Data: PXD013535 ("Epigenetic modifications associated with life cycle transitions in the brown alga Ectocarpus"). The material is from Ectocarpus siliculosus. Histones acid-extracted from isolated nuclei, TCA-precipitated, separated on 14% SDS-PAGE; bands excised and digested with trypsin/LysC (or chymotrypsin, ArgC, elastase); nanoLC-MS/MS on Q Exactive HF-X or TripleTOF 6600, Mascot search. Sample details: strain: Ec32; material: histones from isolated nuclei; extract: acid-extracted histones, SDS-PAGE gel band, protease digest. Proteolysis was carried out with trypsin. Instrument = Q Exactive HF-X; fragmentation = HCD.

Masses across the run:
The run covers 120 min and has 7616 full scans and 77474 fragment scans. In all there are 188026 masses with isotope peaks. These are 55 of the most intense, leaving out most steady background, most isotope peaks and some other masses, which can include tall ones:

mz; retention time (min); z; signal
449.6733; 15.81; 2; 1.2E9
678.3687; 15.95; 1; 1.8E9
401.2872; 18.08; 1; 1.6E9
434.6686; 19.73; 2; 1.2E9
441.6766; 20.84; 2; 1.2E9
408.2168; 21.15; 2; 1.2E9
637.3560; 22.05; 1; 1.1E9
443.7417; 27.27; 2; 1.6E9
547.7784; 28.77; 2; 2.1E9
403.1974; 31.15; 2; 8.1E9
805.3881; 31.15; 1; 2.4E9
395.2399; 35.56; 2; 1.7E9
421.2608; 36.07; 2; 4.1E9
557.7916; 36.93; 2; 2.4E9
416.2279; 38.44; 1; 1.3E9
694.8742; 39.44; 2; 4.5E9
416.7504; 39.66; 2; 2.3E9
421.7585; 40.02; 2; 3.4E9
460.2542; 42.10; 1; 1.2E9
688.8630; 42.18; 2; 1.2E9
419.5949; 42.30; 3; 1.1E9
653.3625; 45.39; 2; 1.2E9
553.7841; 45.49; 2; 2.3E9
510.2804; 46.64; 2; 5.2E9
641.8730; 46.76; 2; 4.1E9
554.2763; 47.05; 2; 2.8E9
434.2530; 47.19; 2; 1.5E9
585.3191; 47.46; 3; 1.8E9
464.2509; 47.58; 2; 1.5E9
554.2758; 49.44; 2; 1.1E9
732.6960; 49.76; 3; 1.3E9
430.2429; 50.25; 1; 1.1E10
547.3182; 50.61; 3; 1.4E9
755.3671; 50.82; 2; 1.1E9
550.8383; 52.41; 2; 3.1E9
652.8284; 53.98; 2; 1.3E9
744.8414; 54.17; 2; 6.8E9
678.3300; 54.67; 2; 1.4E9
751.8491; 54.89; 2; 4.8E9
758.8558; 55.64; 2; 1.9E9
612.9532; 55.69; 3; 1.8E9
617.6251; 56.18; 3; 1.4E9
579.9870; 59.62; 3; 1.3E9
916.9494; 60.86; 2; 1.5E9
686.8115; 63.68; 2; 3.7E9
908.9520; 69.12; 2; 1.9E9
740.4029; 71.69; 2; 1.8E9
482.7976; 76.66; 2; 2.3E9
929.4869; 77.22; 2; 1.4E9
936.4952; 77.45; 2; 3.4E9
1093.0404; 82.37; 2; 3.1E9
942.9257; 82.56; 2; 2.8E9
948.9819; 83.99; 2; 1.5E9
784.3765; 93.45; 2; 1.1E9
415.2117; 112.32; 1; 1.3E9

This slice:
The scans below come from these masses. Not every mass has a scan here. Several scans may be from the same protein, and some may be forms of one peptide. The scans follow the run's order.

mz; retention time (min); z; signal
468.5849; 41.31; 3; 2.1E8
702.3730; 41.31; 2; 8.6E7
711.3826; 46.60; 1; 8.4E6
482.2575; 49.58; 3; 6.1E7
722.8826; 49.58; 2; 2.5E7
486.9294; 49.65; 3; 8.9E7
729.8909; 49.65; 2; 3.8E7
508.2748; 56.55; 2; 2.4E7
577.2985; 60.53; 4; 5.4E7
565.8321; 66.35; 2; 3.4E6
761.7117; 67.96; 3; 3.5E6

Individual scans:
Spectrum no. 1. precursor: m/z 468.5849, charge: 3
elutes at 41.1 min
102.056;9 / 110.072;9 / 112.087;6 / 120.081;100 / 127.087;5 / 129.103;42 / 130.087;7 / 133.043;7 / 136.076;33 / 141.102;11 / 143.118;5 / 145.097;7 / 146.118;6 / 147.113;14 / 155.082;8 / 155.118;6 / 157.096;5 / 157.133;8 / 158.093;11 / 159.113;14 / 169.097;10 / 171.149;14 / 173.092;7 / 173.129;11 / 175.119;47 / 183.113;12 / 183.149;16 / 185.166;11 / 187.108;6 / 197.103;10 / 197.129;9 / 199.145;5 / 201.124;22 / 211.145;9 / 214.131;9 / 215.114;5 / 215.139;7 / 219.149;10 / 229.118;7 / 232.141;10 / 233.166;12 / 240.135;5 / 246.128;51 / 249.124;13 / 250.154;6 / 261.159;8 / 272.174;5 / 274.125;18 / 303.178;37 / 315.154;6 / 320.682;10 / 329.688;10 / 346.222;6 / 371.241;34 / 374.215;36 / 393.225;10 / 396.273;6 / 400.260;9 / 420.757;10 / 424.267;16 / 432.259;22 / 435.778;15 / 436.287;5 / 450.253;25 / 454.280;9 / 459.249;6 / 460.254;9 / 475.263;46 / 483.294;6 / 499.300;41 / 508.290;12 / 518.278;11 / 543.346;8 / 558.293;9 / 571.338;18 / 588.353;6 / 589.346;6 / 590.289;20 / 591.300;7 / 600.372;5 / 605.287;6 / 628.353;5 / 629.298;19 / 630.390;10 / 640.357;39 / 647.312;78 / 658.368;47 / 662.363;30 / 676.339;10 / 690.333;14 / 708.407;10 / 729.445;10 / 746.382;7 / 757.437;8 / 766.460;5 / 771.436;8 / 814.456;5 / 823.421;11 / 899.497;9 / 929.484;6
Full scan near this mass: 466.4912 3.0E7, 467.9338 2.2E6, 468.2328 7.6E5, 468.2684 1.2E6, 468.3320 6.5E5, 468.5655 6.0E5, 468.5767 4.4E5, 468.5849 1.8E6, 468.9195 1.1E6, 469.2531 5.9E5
Top hit: GRPIFSVGDTAAGR
Confidence: 99%
Identified fragments:
mz,ion
120.081,Imm-F
647.312,y7
175.119,y1
658.368,b6
475.263,y5
129.103,internal-VG-CO
640.357,b6-H2O
303.178,y3
374.215,y4
590.289,y6
629.298,y7-H2O
571.338,b5
424.267,b4
183.149,internal-PI-CO
159.113,internal-SV-CO
233.166,internal-IF-CO
158.093,y1-NH3
729.445,a7
329.688,b6^2
320.682,b6-H2O^2
197.103,b2-NH3
232.141,y2
169.097,internal-SV-H2O
211.145,internal-PI
214.131,b2
155.082,internal-TA-H2O
261.159,internal-IF
757.437,b7
173.092,internal-TA
145.097,internal-TA-CO
746.382,y8
112.087,Imm-R-NH3
396.273,a4
187.108,internal-SV
929.484,b9
315.154,y7-H2O^2
814.456,b8
215.114,y2-NH3
157.096,internal-VG
Apparently also in the isolation window: KASLTVGNIM[+15.9949]PVR (3+), giving y3 371.241, y4 518.278, b6 600.372, b8 771.436

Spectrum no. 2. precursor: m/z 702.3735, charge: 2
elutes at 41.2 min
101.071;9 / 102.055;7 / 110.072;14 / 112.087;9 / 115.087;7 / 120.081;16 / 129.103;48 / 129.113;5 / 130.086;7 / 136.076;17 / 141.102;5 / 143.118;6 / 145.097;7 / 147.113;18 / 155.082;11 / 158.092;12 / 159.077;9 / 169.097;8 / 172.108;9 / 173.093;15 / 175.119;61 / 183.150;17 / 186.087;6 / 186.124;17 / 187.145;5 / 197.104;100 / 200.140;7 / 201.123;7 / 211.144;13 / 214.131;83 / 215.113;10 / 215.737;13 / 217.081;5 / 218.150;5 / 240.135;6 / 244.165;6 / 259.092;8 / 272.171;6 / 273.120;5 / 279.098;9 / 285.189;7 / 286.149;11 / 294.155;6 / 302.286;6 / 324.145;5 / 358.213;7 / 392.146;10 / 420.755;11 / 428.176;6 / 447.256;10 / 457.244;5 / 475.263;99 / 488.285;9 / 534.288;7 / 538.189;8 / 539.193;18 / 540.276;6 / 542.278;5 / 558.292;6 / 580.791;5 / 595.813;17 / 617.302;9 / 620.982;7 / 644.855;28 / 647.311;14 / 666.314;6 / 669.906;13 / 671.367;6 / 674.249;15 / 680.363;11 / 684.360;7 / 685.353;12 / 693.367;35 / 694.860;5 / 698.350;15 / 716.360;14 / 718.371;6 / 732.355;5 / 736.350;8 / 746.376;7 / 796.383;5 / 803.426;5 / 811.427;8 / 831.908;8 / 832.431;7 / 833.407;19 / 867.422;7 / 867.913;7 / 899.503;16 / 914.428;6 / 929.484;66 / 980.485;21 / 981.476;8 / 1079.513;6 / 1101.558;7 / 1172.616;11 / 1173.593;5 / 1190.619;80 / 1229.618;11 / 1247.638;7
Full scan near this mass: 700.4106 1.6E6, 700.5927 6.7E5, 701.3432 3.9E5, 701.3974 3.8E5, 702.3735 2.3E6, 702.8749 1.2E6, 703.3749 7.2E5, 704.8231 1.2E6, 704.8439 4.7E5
The same neutral mass as scan 1, at another charge and at about the same time. Recurring here: that scan's b2, b9, y1, y5, y7 and y8.
Top hit: GRPIFSVGDTAAGR
Confidence: 99%
Identified fragments:
mz,ion
197.104,b2-NH3
475.263,y5
214.131,b2
1190.619,y12
929.484,b9
175.119,y1
693.367,precursor-H2O^2
980.485,y10
833.407,y9
183.150,internal-PI-CO
595.813,y12^2
120.081,Imm-F
173.093,internal-TA
647.311,y7
211.144,internal-PI
158.092,y1-NH3
1172.616,b12
155.082,internal-TA-H2O
286.149,y3-NH3
1229.618,b13
215.113,y2-NH3
112.087,Imm-R-NH3
145.097,internal-TA-CO
746.376,y8
1101.558,b11
358.213,internal-PIF
294.155,b3-NH3
129.113,Imm-R
457.244,y5-H2O
542.278,b11-H2O^2
217.081,internal-DT
1173.593,y12-NH3

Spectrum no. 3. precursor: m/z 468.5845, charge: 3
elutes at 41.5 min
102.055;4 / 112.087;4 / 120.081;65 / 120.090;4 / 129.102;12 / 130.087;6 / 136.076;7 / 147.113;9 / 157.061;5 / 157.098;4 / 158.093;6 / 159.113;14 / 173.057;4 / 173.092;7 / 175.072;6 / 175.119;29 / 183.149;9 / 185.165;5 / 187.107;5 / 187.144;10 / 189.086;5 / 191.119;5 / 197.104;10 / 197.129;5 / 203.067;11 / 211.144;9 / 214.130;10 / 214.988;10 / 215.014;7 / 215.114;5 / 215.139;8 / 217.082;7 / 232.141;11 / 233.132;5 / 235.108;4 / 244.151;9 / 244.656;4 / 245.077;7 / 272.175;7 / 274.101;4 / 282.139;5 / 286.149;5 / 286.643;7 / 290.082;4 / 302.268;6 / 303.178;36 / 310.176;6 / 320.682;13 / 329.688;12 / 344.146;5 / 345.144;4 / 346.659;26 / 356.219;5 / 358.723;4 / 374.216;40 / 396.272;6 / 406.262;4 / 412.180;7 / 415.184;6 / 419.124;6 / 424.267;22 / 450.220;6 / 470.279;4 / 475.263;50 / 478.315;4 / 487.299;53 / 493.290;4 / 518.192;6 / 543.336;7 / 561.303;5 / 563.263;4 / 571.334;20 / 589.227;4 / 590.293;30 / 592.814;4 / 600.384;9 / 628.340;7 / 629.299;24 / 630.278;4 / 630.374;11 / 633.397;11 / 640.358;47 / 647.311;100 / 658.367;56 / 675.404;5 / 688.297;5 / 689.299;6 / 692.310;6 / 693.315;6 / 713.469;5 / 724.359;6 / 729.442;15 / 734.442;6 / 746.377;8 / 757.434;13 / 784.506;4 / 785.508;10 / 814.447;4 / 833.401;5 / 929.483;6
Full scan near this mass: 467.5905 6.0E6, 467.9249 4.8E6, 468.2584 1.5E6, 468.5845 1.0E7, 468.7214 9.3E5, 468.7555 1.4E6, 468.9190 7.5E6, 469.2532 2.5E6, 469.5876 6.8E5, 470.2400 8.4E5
The same neutral mass as scan 2, at another charge and at about the same time. Shared peaks include that scan's b2, b9, y1, y5, y7, y8 and y9.
Top hit: GRPIFSVGDTAAGR
Confidence: 99%
Identified fragments:
mz,ion
647.311,y7
120.081,Imm-F
658.367,b6
475.263,y5
640.358,b6-H2O
374.216,y4
303.178,y3
590.293,y6
175.119,y1
629.299,y7-H2O
424.267,b4
571.334,b5
729.442,a7
159.113,internal-SV-CO
320.682,b6-H2O^2
757.434,b7
129.102,internal-VG-CO
329.688,b6^2
232.141,y2
630.374,a6
197.104,b2-NH3
214.130,b2
211.144,internal-PI
183.149,internal-PI-CO
746.377,y8
173.092,internal-TA
217.082,internal-DT
286.643,y6-H2O^2
158.093,y1-NH3
396.272,a4
929.483,b9
215.114,y2-NH3
187.107,internal-SV
833.401,y9
286.149,y3-NH3
189.086,internal-DT-CO
157.098,internal-VG
406.262,b4-H2O
235.108,internal-FS
274.101,internal-GDT
630.278,y7-NH3
814.447,b8
173.057,internal-GD
112.087,Imm-R-NH3

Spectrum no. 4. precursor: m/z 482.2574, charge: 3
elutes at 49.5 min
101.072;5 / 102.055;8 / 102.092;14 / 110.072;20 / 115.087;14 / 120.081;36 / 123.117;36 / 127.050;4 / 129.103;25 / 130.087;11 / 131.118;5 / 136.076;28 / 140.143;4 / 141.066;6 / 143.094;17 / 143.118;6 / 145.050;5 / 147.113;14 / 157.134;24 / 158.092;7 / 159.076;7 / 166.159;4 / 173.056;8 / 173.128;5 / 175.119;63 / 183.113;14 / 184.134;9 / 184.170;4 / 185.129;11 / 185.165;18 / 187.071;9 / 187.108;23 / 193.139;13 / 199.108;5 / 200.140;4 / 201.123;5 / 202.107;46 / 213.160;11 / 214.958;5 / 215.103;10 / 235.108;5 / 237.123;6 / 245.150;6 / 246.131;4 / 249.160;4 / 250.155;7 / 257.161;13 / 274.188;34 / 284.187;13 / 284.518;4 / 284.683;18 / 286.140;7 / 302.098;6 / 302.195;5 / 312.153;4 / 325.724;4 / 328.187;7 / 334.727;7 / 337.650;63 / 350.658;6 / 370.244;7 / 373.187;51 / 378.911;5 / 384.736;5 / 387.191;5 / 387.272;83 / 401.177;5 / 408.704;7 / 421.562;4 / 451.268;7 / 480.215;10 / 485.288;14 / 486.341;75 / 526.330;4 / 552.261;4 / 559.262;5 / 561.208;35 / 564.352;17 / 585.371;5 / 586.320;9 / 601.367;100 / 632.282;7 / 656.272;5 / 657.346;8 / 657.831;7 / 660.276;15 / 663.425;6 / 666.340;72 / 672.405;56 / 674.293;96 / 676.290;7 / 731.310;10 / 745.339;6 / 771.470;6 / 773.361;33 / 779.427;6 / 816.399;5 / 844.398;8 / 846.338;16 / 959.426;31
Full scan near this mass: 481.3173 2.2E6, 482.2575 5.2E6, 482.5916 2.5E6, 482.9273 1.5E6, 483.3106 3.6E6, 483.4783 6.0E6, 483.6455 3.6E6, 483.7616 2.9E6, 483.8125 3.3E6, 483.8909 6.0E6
Top hit: IC[+57.0215]REDVADVLVR
Confidence: 99%
Identified fragments:
mz,ion
601.367,y5
674.293,b5
387.272,y3
486.341,y4
666.340,y11^2
175.119,y1
337.650,b5^2
672.405,y6
561.208,internal-C[+57.0215]RED
274.188,y2
773.361,b6
959.426,b8
187.108,internal-DV-CO
185.165,internal-VL-CO
257.161,y2-NH3
213.160,internal-VL
480.215,b8^2
215.103,internal-DV
586.320,y10^2
187.071,internal-AD
102.055,Imm-E
844.398,b7
286.140,internal-DVA
158.092,y1-NH3
159.076,internal-AD-CO
328.187,internal-DVL
657.831,y11-NH3^2
370.244,y3-NH3
771.470,y7
401.177,internal-RED
559.262,b4
816.399,a7

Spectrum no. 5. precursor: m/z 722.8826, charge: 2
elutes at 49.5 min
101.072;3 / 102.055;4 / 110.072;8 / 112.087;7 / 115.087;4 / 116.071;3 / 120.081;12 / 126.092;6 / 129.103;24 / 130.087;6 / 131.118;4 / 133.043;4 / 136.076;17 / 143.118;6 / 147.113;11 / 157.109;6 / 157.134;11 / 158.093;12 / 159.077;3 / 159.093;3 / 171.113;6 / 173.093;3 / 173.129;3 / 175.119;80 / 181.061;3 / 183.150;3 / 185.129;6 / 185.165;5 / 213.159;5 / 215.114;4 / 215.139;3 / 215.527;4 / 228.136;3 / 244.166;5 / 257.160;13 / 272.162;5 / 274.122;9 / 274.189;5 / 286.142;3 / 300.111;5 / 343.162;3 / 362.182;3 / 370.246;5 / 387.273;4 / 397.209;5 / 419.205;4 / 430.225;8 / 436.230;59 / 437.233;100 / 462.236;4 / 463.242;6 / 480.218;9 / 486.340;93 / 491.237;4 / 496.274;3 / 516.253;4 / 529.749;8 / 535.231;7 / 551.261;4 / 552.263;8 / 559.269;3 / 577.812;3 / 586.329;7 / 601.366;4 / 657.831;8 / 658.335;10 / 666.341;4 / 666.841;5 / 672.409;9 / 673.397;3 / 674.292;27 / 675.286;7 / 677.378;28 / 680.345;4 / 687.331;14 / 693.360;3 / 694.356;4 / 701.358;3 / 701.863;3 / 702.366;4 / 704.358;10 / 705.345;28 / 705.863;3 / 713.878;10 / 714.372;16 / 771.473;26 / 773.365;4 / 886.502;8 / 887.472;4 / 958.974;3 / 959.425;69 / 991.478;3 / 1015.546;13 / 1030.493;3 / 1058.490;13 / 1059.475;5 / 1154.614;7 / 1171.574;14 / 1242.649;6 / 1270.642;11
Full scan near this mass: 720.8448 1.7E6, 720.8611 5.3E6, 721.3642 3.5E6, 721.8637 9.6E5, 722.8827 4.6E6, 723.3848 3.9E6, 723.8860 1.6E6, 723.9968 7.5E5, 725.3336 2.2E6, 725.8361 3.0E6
Same neutral mass as scan 4, in a different charge state and at about the same time. Shared peaks include scan 4's y2, y3, y4, y5, y6, y7, y10^2 and y11^2.
Top hit: IC[+57.0215]REDVADVLVR
Confidence: 99%
Identified fragments:
mz,ion
486.340,y4
175.119,y1
959.425,b8
674.292,b5
771.473,y7
714.372,precursor-NH3^2
1171.574,b10
1058.490,b9
1015.546,y9
257.160,y2-NH3
158.093,y1-NH3
1270.642,b11
658.335,y11-NH3^2 13C
713.878,precursor-H2O^2
672.409,y6
480.218,b8^2
274.122,b2
657.831,y11-NH3^2
886.502,y8
529.749,b9^2
430.225,b3
586.329,y10^2
112.087,Imm-R-NH3
1154.614,y10-NH3
157.109,y1-H2O
1242.649,a11
143.118,internal-VA-CO
171.113,internal-VA
185.165,internal-VL-CO
213.159,internal-VL
666.841,y11^2 13C
274.189,y2
370.246,y3-NH3
666.341,y11^2
387.273,y3
102.055,Imm-E
133.043,Imm-C(cam)
601.366,y5
773.365,b6
559.269,b4
577.812,y10-NH3^2
286.142,internal-DVA

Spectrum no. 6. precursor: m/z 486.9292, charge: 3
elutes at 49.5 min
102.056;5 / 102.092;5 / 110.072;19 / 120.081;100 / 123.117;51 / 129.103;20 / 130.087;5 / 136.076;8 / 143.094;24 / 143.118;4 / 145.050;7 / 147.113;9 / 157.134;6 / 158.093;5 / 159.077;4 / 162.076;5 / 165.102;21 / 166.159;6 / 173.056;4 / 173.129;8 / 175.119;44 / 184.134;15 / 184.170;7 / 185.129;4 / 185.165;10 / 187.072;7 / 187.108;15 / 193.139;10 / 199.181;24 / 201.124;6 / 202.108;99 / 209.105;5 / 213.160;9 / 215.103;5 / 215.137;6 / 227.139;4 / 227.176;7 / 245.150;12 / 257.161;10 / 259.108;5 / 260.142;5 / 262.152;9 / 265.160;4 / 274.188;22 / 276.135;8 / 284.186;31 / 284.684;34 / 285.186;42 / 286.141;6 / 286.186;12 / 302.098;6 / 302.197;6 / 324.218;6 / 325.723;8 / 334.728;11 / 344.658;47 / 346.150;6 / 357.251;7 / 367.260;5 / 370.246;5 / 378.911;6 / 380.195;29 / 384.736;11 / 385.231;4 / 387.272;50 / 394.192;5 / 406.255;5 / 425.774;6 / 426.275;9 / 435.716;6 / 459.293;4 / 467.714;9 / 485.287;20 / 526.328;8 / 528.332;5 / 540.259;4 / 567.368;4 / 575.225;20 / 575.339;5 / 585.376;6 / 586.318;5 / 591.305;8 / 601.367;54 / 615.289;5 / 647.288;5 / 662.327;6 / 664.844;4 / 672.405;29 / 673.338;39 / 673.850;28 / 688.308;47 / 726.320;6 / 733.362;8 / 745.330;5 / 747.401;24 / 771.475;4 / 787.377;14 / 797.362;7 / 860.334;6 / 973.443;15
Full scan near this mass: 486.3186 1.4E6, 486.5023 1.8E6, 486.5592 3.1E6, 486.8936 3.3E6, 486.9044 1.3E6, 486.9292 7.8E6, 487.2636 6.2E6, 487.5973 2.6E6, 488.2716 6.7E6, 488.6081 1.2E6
Against scan 5, the neutral mass is about 14.02 Da heavier. Recurring here: scan 5's y1, y2, y3, y5, y6 and y7. Shifted by that mass: scan 5's b5 to 688.308, b6 to 787.377, b8 to 973.443.
Top hit: IC[+71.0371]REDVADVLVR
Confidence: 70%
Identified fragments:
mz,ion
601.367,y5
387.272,y3
344.658,b5^2
688.308,b5
175.119,y1
672.405,y6
274.188,y2
575.225,internal-C[+71.0371]RED
973.443,b8
787.377,b6
257.161,y2-NH3
286.141,internal-DVA
102.056,Imm-E
158.093,y1-NH3
260.142,a2
370.246,y3-NH3
394.192,b6^2
771.475,y7

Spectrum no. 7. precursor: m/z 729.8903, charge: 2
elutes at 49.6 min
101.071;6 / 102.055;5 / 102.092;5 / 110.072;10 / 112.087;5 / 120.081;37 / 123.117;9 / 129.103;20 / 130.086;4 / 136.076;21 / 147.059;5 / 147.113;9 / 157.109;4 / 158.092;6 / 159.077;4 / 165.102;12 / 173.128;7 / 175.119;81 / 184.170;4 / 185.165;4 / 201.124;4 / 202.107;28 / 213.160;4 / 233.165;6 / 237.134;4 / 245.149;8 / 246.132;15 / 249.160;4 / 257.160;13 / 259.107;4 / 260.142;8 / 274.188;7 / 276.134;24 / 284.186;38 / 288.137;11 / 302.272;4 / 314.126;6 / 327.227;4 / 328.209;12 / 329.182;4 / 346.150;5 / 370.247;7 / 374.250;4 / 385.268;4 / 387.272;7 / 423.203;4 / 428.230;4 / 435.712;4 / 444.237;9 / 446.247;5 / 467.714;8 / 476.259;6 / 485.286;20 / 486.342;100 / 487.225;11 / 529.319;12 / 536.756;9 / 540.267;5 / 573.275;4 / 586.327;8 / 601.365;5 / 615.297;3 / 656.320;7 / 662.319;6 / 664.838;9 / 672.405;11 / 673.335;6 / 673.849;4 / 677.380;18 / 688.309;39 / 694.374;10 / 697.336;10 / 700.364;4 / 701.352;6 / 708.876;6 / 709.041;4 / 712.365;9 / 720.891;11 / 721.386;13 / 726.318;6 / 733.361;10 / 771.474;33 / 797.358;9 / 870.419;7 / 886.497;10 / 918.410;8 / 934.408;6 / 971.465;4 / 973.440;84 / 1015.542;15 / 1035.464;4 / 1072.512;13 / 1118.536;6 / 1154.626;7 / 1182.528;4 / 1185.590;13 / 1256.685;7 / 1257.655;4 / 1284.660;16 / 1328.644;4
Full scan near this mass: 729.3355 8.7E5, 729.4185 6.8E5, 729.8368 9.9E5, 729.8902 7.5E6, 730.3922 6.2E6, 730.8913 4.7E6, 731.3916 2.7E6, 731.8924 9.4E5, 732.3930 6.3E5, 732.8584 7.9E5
Compared with scan 5, the neutral mass is about 14.02 Da heavier. The peaks in common include scan 5's y3, y4, y5, y6, y7, y8, y9 and y10^2. Shifted by that mass: that scan's b2 to 288.137, b3 to 444.237, b4 to 573.275, b5 to 688.309, b8 to 973.440.
Top hit: IC[+71.0371]REDVADVLVR
Confidence: 75%
Identified fragments:
mz,ion
486.342,y4
973.440,b8
175.119,y1
688.309,b5
771.474,y7
1284.660,b11
1015.542,y9
721.386,precursor-NH3^2
1185.590,b10
257.160,y2-NH3
1072.512,b9
288.137,b2
487.225,b8^2
720.891,precursor-H2O^2
672.405,y6
886.497,y8
664.838,y11-NH3^2
536.756,b9^2
444.237,b3
260.142,a2
586.327,y10^2
387.272,y3
1154.626,y10-NH3
370.247,y3-NH3
274.188,y2
158.092,y1-NH3
102.055,Imm-E
112.087,Imm-R-NH3
601.365,y5
213.160,internal-VL
185.165,internal-VL-CO
573.275,b4
157.109,y1-H2O

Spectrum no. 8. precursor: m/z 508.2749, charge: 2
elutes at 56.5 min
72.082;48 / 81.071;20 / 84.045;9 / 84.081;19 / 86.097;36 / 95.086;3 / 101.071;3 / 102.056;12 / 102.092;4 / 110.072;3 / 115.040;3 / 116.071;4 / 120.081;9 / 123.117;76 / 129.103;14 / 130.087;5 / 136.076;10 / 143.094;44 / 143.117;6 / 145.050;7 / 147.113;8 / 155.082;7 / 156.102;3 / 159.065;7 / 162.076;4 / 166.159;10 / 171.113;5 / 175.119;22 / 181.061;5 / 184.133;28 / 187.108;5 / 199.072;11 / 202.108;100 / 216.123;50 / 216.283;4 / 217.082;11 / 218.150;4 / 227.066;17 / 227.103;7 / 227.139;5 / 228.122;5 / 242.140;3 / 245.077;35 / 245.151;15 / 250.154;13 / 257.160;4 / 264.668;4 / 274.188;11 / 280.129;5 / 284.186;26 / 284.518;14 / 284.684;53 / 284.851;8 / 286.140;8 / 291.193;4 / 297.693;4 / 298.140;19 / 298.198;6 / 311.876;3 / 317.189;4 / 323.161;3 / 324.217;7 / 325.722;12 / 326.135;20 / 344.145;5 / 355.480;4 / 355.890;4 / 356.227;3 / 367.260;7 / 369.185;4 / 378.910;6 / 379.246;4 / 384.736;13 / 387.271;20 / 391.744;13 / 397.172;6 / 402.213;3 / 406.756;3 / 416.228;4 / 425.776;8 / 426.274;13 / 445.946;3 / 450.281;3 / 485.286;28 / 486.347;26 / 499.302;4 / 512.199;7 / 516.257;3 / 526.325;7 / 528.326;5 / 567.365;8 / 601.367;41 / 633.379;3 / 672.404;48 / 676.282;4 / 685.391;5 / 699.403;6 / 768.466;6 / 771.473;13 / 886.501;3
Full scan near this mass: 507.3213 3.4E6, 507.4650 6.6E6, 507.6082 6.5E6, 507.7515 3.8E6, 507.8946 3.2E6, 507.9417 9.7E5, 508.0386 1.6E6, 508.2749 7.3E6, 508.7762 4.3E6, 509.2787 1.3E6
Compared with scan 4, the neutral mass is about 429.22 Da lighter. The peaks in common include that scan's y1, y2, y3, y5, y6 and y7. Moved by the same mass: that scan's b5 to 245.077 (b2 here), b6 to 344.145 (b3 here).
Top hit: EDVADVLVR
Confidence: 99%
Identified fragments:
mz,ion
72.082,Imm-V
672.404,y6
601.367,y5
86.097,Imm-L/I
245.077,b2
175.119,y1
387.271,y3
326.135,b3-H2O
227.066,b2-H2O
771.473,y7
102.056,a1
274.188,y2
217.082,a2
84.045,Imm-E-H2O
286.140,internal-DVA
512.199,b5-H2O
397.172,b4-H2O
344.145,b3
257.160,y2-NH3
886.501,y8

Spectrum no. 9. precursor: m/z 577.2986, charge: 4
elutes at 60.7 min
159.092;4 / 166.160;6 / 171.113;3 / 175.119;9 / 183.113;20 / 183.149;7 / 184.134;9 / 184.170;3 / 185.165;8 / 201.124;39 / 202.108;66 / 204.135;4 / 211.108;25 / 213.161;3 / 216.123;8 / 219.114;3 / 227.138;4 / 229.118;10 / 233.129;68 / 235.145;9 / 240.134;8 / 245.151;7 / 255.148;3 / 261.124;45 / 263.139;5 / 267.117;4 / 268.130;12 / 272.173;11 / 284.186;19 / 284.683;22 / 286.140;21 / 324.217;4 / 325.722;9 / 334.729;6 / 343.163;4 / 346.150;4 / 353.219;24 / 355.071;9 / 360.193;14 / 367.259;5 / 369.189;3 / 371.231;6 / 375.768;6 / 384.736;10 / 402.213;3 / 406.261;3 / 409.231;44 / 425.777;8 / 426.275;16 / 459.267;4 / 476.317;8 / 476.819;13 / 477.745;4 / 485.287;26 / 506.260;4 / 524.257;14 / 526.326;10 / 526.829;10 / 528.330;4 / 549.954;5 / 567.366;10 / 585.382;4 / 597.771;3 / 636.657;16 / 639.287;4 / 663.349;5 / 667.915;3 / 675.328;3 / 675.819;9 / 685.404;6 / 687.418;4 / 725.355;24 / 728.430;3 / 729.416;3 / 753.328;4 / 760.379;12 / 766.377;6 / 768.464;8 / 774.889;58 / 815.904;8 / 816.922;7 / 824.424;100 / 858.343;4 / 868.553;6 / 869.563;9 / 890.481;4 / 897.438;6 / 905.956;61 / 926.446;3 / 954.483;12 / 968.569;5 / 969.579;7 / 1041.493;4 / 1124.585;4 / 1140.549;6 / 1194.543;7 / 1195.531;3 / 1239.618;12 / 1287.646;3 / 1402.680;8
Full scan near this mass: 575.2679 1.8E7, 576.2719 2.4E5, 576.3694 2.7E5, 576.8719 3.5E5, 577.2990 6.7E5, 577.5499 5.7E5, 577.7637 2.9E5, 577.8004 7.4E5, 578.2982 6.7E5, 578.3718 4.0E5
Top hit: EVGIPYVVVRPC[+71.0371]GLNDDHPR
Confidence: 70%
Identified fragments:
mz,ion
824.424,y14^2
233.129,internal-PY-CO
905.956,y15^2
774.889,y13^2
261.124,internal-PY
409.231,y3
201.124,a2
211.108,b2-H2O
725.355,y12^2
286.140,b3
636.657,y16^3
524.257,y4
360.193,internal-PYV
268.130,b3-H2O
954.483,y16^2
272.173,y2
229.118,b2
235.145,internal-YV-CO
175.119,y1
675.819,y11^2
815.904,y14-NH3^2
1194.543,y10
897.438,y15-NH3^2
766.377,y13-NH3^2
549.954,y14^3
263.139,internal-YV
639.287,y5
753.328,y6
343.163,internal-LND
171.113,internal-GI
597.771,y10^2
255.148,y2-NH3

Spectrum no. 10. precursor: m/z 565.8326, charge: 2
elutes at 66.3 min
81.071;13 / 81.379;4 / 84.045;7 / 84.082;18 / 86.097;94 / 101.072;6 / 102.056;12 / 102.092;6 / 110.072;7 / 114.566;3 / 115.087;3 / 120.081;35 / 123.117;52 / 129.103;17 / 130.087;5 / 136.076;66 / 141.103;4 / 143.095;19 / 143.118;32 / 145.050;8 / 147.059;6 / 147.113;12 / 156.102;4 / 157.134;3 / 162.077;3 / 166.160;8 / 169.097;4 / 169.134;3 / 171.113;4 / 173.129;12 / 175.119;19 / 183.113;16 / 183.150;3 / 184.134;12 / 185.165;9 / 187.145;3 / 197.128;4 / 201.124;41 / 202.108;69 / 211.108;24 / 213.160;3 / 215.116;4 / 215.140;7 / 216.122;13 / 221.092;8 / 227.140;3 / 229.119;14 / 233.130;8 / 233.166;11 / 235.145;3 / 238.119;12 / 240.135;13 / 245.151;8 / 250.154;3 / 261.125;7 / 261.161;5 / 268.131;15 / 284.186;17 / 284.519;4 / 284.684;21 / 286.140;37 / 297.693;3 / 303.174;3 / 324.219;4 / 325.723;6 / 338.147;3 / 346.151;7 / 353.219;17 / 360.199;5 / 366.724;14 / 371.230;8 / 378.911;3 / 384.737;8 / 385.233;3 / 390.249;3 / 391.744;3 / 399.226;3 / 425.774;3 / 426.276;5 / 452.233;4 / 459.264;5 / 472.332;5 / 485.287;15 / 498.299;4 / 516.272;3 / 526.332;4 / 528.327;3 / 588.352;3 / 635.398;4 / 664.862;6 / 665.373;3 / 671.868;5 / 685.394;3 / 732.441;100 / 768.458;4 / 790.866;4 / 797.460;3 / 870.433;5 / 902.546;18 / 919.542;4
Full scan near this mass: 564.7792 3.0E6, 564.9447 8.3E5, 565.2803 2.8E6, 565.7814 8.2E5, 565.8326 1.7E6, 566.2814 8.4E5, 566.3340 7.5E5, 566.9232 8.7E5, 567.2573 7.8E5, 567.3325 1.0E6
Top hit: EVGIPYVVVR
Confidence: 98%
Identified fragments:
mz,ion
732.441,y6
86.097,Imm-L/I
136.076,Imm-Y
201.124,a2
286.140,b3
211.108,b2-H2O
175.119,y1
902.546,y8
268.131,b3-H2O
366.724,y6^2
229.119,b2
102.056,a1
371.230,a4
84.045,Imm-E-H2O
459.264,internal-PYVV
399.226,b4

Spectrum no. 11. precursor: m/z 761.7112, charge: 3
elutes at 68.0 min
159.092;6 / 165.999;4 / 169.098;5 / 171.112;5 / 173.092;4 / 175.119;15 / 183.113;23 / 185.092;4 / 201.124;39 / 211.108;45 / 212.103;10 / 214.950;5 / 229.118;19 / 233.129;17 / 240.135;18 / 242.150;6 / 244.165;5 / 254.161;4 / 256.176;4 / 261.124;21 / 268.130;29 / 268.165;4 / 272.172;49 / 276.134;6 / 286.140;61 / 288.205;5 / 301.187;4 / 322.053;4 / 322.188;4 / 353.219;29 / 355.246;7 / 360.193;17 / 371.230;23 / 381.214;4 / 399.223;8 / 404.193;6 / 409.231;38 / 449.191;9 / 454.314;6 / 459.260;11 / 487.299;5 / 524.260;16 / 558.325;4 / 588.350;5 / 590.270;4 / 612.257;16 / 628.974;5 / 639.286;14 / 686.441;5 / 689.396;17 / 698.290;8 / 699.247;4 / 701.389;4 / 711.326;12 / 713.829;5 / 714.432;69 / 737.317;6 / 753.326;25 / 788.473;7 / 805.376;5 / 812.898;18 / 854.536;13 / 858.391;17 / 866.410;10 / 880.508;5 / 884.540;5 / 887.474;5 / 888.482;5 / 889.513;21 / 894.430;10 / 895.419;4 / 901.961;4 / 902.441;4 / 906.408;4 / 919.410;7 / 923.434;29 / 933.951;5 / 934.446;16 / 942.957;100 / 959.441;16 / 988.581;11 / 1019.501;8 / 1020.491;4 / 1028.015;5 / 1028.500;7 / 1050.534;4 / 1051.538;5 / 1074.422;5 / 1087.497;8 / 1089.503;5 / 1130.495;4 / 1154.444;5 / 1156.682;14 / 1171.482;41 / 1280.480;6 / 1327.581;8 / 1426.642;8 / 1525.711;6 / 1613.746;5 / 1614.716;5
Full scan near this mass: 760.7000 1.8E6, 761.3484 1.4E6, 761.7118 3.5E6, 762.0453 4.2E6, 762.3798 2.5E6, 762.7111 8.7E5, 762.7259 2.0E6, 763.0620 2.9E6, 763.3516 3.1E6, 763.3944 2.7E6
Relative to scan 10, the neutral mass is about 1152.46 Da heavier. Recurring here: that scan's b2, b3, b4 and y1. Moved by the same mass, divided by the ion's charge: scan 10's y6^2 to 942.957 (y16^2 here).
Top hit: EVGIPYVVVRPC[+47.9847]GLNDDHPR
Confidence: 90%
Identified fragments:
mz,ion
942.957,y16^2
714.432,internal-PYVVVR
286.140,b3
272.172,y2
211.108,b2-H2O
1171.482,y10
201.124,a2
409.231,y3
923.434,y8
268.130,b3-H2O
753.326,y6
371.230,a4
261.124,internal-PY
229.118,b2
812.898,y14^2
360.193,internal-PYV
233.129,internal-PY-CO
524.260,y4
934.446,y16-NH3^2
175.119,y1
639.286,y5
459.260,internal-PYVV
894.430,y15^2
866.410,y7
1327.581,y11
1426.642,y12
1019.501,y18-NH3^2
399.223,b4
355.246,internal-VVR
454.314,internal-VVVR
1525.711,y13
933.951,y16-H2O^2
1154.444,y10-NH3
1028.015,y18^2
171.112,internal-GI
713.829,y12^2
1074.422,y9
256.176,internal-VR
254.161,y2-H2O
268.165,internal-GIP
381.214,b4-H2O
906.408,y8-NH3

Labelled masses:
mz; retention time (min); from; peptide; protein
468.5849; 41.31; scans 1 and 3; GRPIFSVGDTAAGR; NAD(P)-binding domain-containing protein (D7FIH3)
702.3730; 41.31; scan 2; GRPIFSVGDTAAGR; NAD(P)-binding domain-containing protein (D7FIH3)
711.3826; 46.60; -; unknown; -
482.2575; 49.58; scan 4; IC[+57.0215]REDVADVLVR; NAD(P)-binding domain-containing protein (D7FIH3)
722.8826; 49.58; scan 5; IC[+57.0215]REDVADVLVR; NAD(P)-binding domain-containing protein (D7FIH3)
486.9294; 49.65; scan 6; IC[+71.0371]REDVADVLVR (uncertain); NAD(P)-binding domain-containing protein (D7FIH3), if the peptide is right
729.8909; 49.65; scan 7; IC[+71.0371]REDVADVLVR (uncertain); NAD(P)-binding domain-containing protein (D7FIH3), if the peptide is right
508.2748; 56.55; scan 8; EDVADVLVR; NAD(P)-binding domain-containing protein (D7FIH3)
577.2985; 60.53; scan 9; EVGIPYVVVRPC[+71.0371]GLNDDHPR (uncertain); NAD(P)-binding domain-containing protein (D7FIH3), if the peptide is right
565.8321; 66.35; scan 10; EVGIPYVVVR; NAD(P)-binding domain-containing protein (D7FIH3)
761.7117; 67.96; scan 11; EVGIPYVVVRPC[+47.9847]GLNDDHPR; NAD(P)-binding domain-containing protein (D7FIH3)

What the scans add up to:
- Scans 1, 2, 3, 4, 5, 8, 10 and 11: 5 peptides of NAD(P)-binding domain-containing protein (Esi_0120_0054, D7FIH3). These scans cover residues 798-843 of its 928 residues. Scans 6, 7 and 9 may belong here too.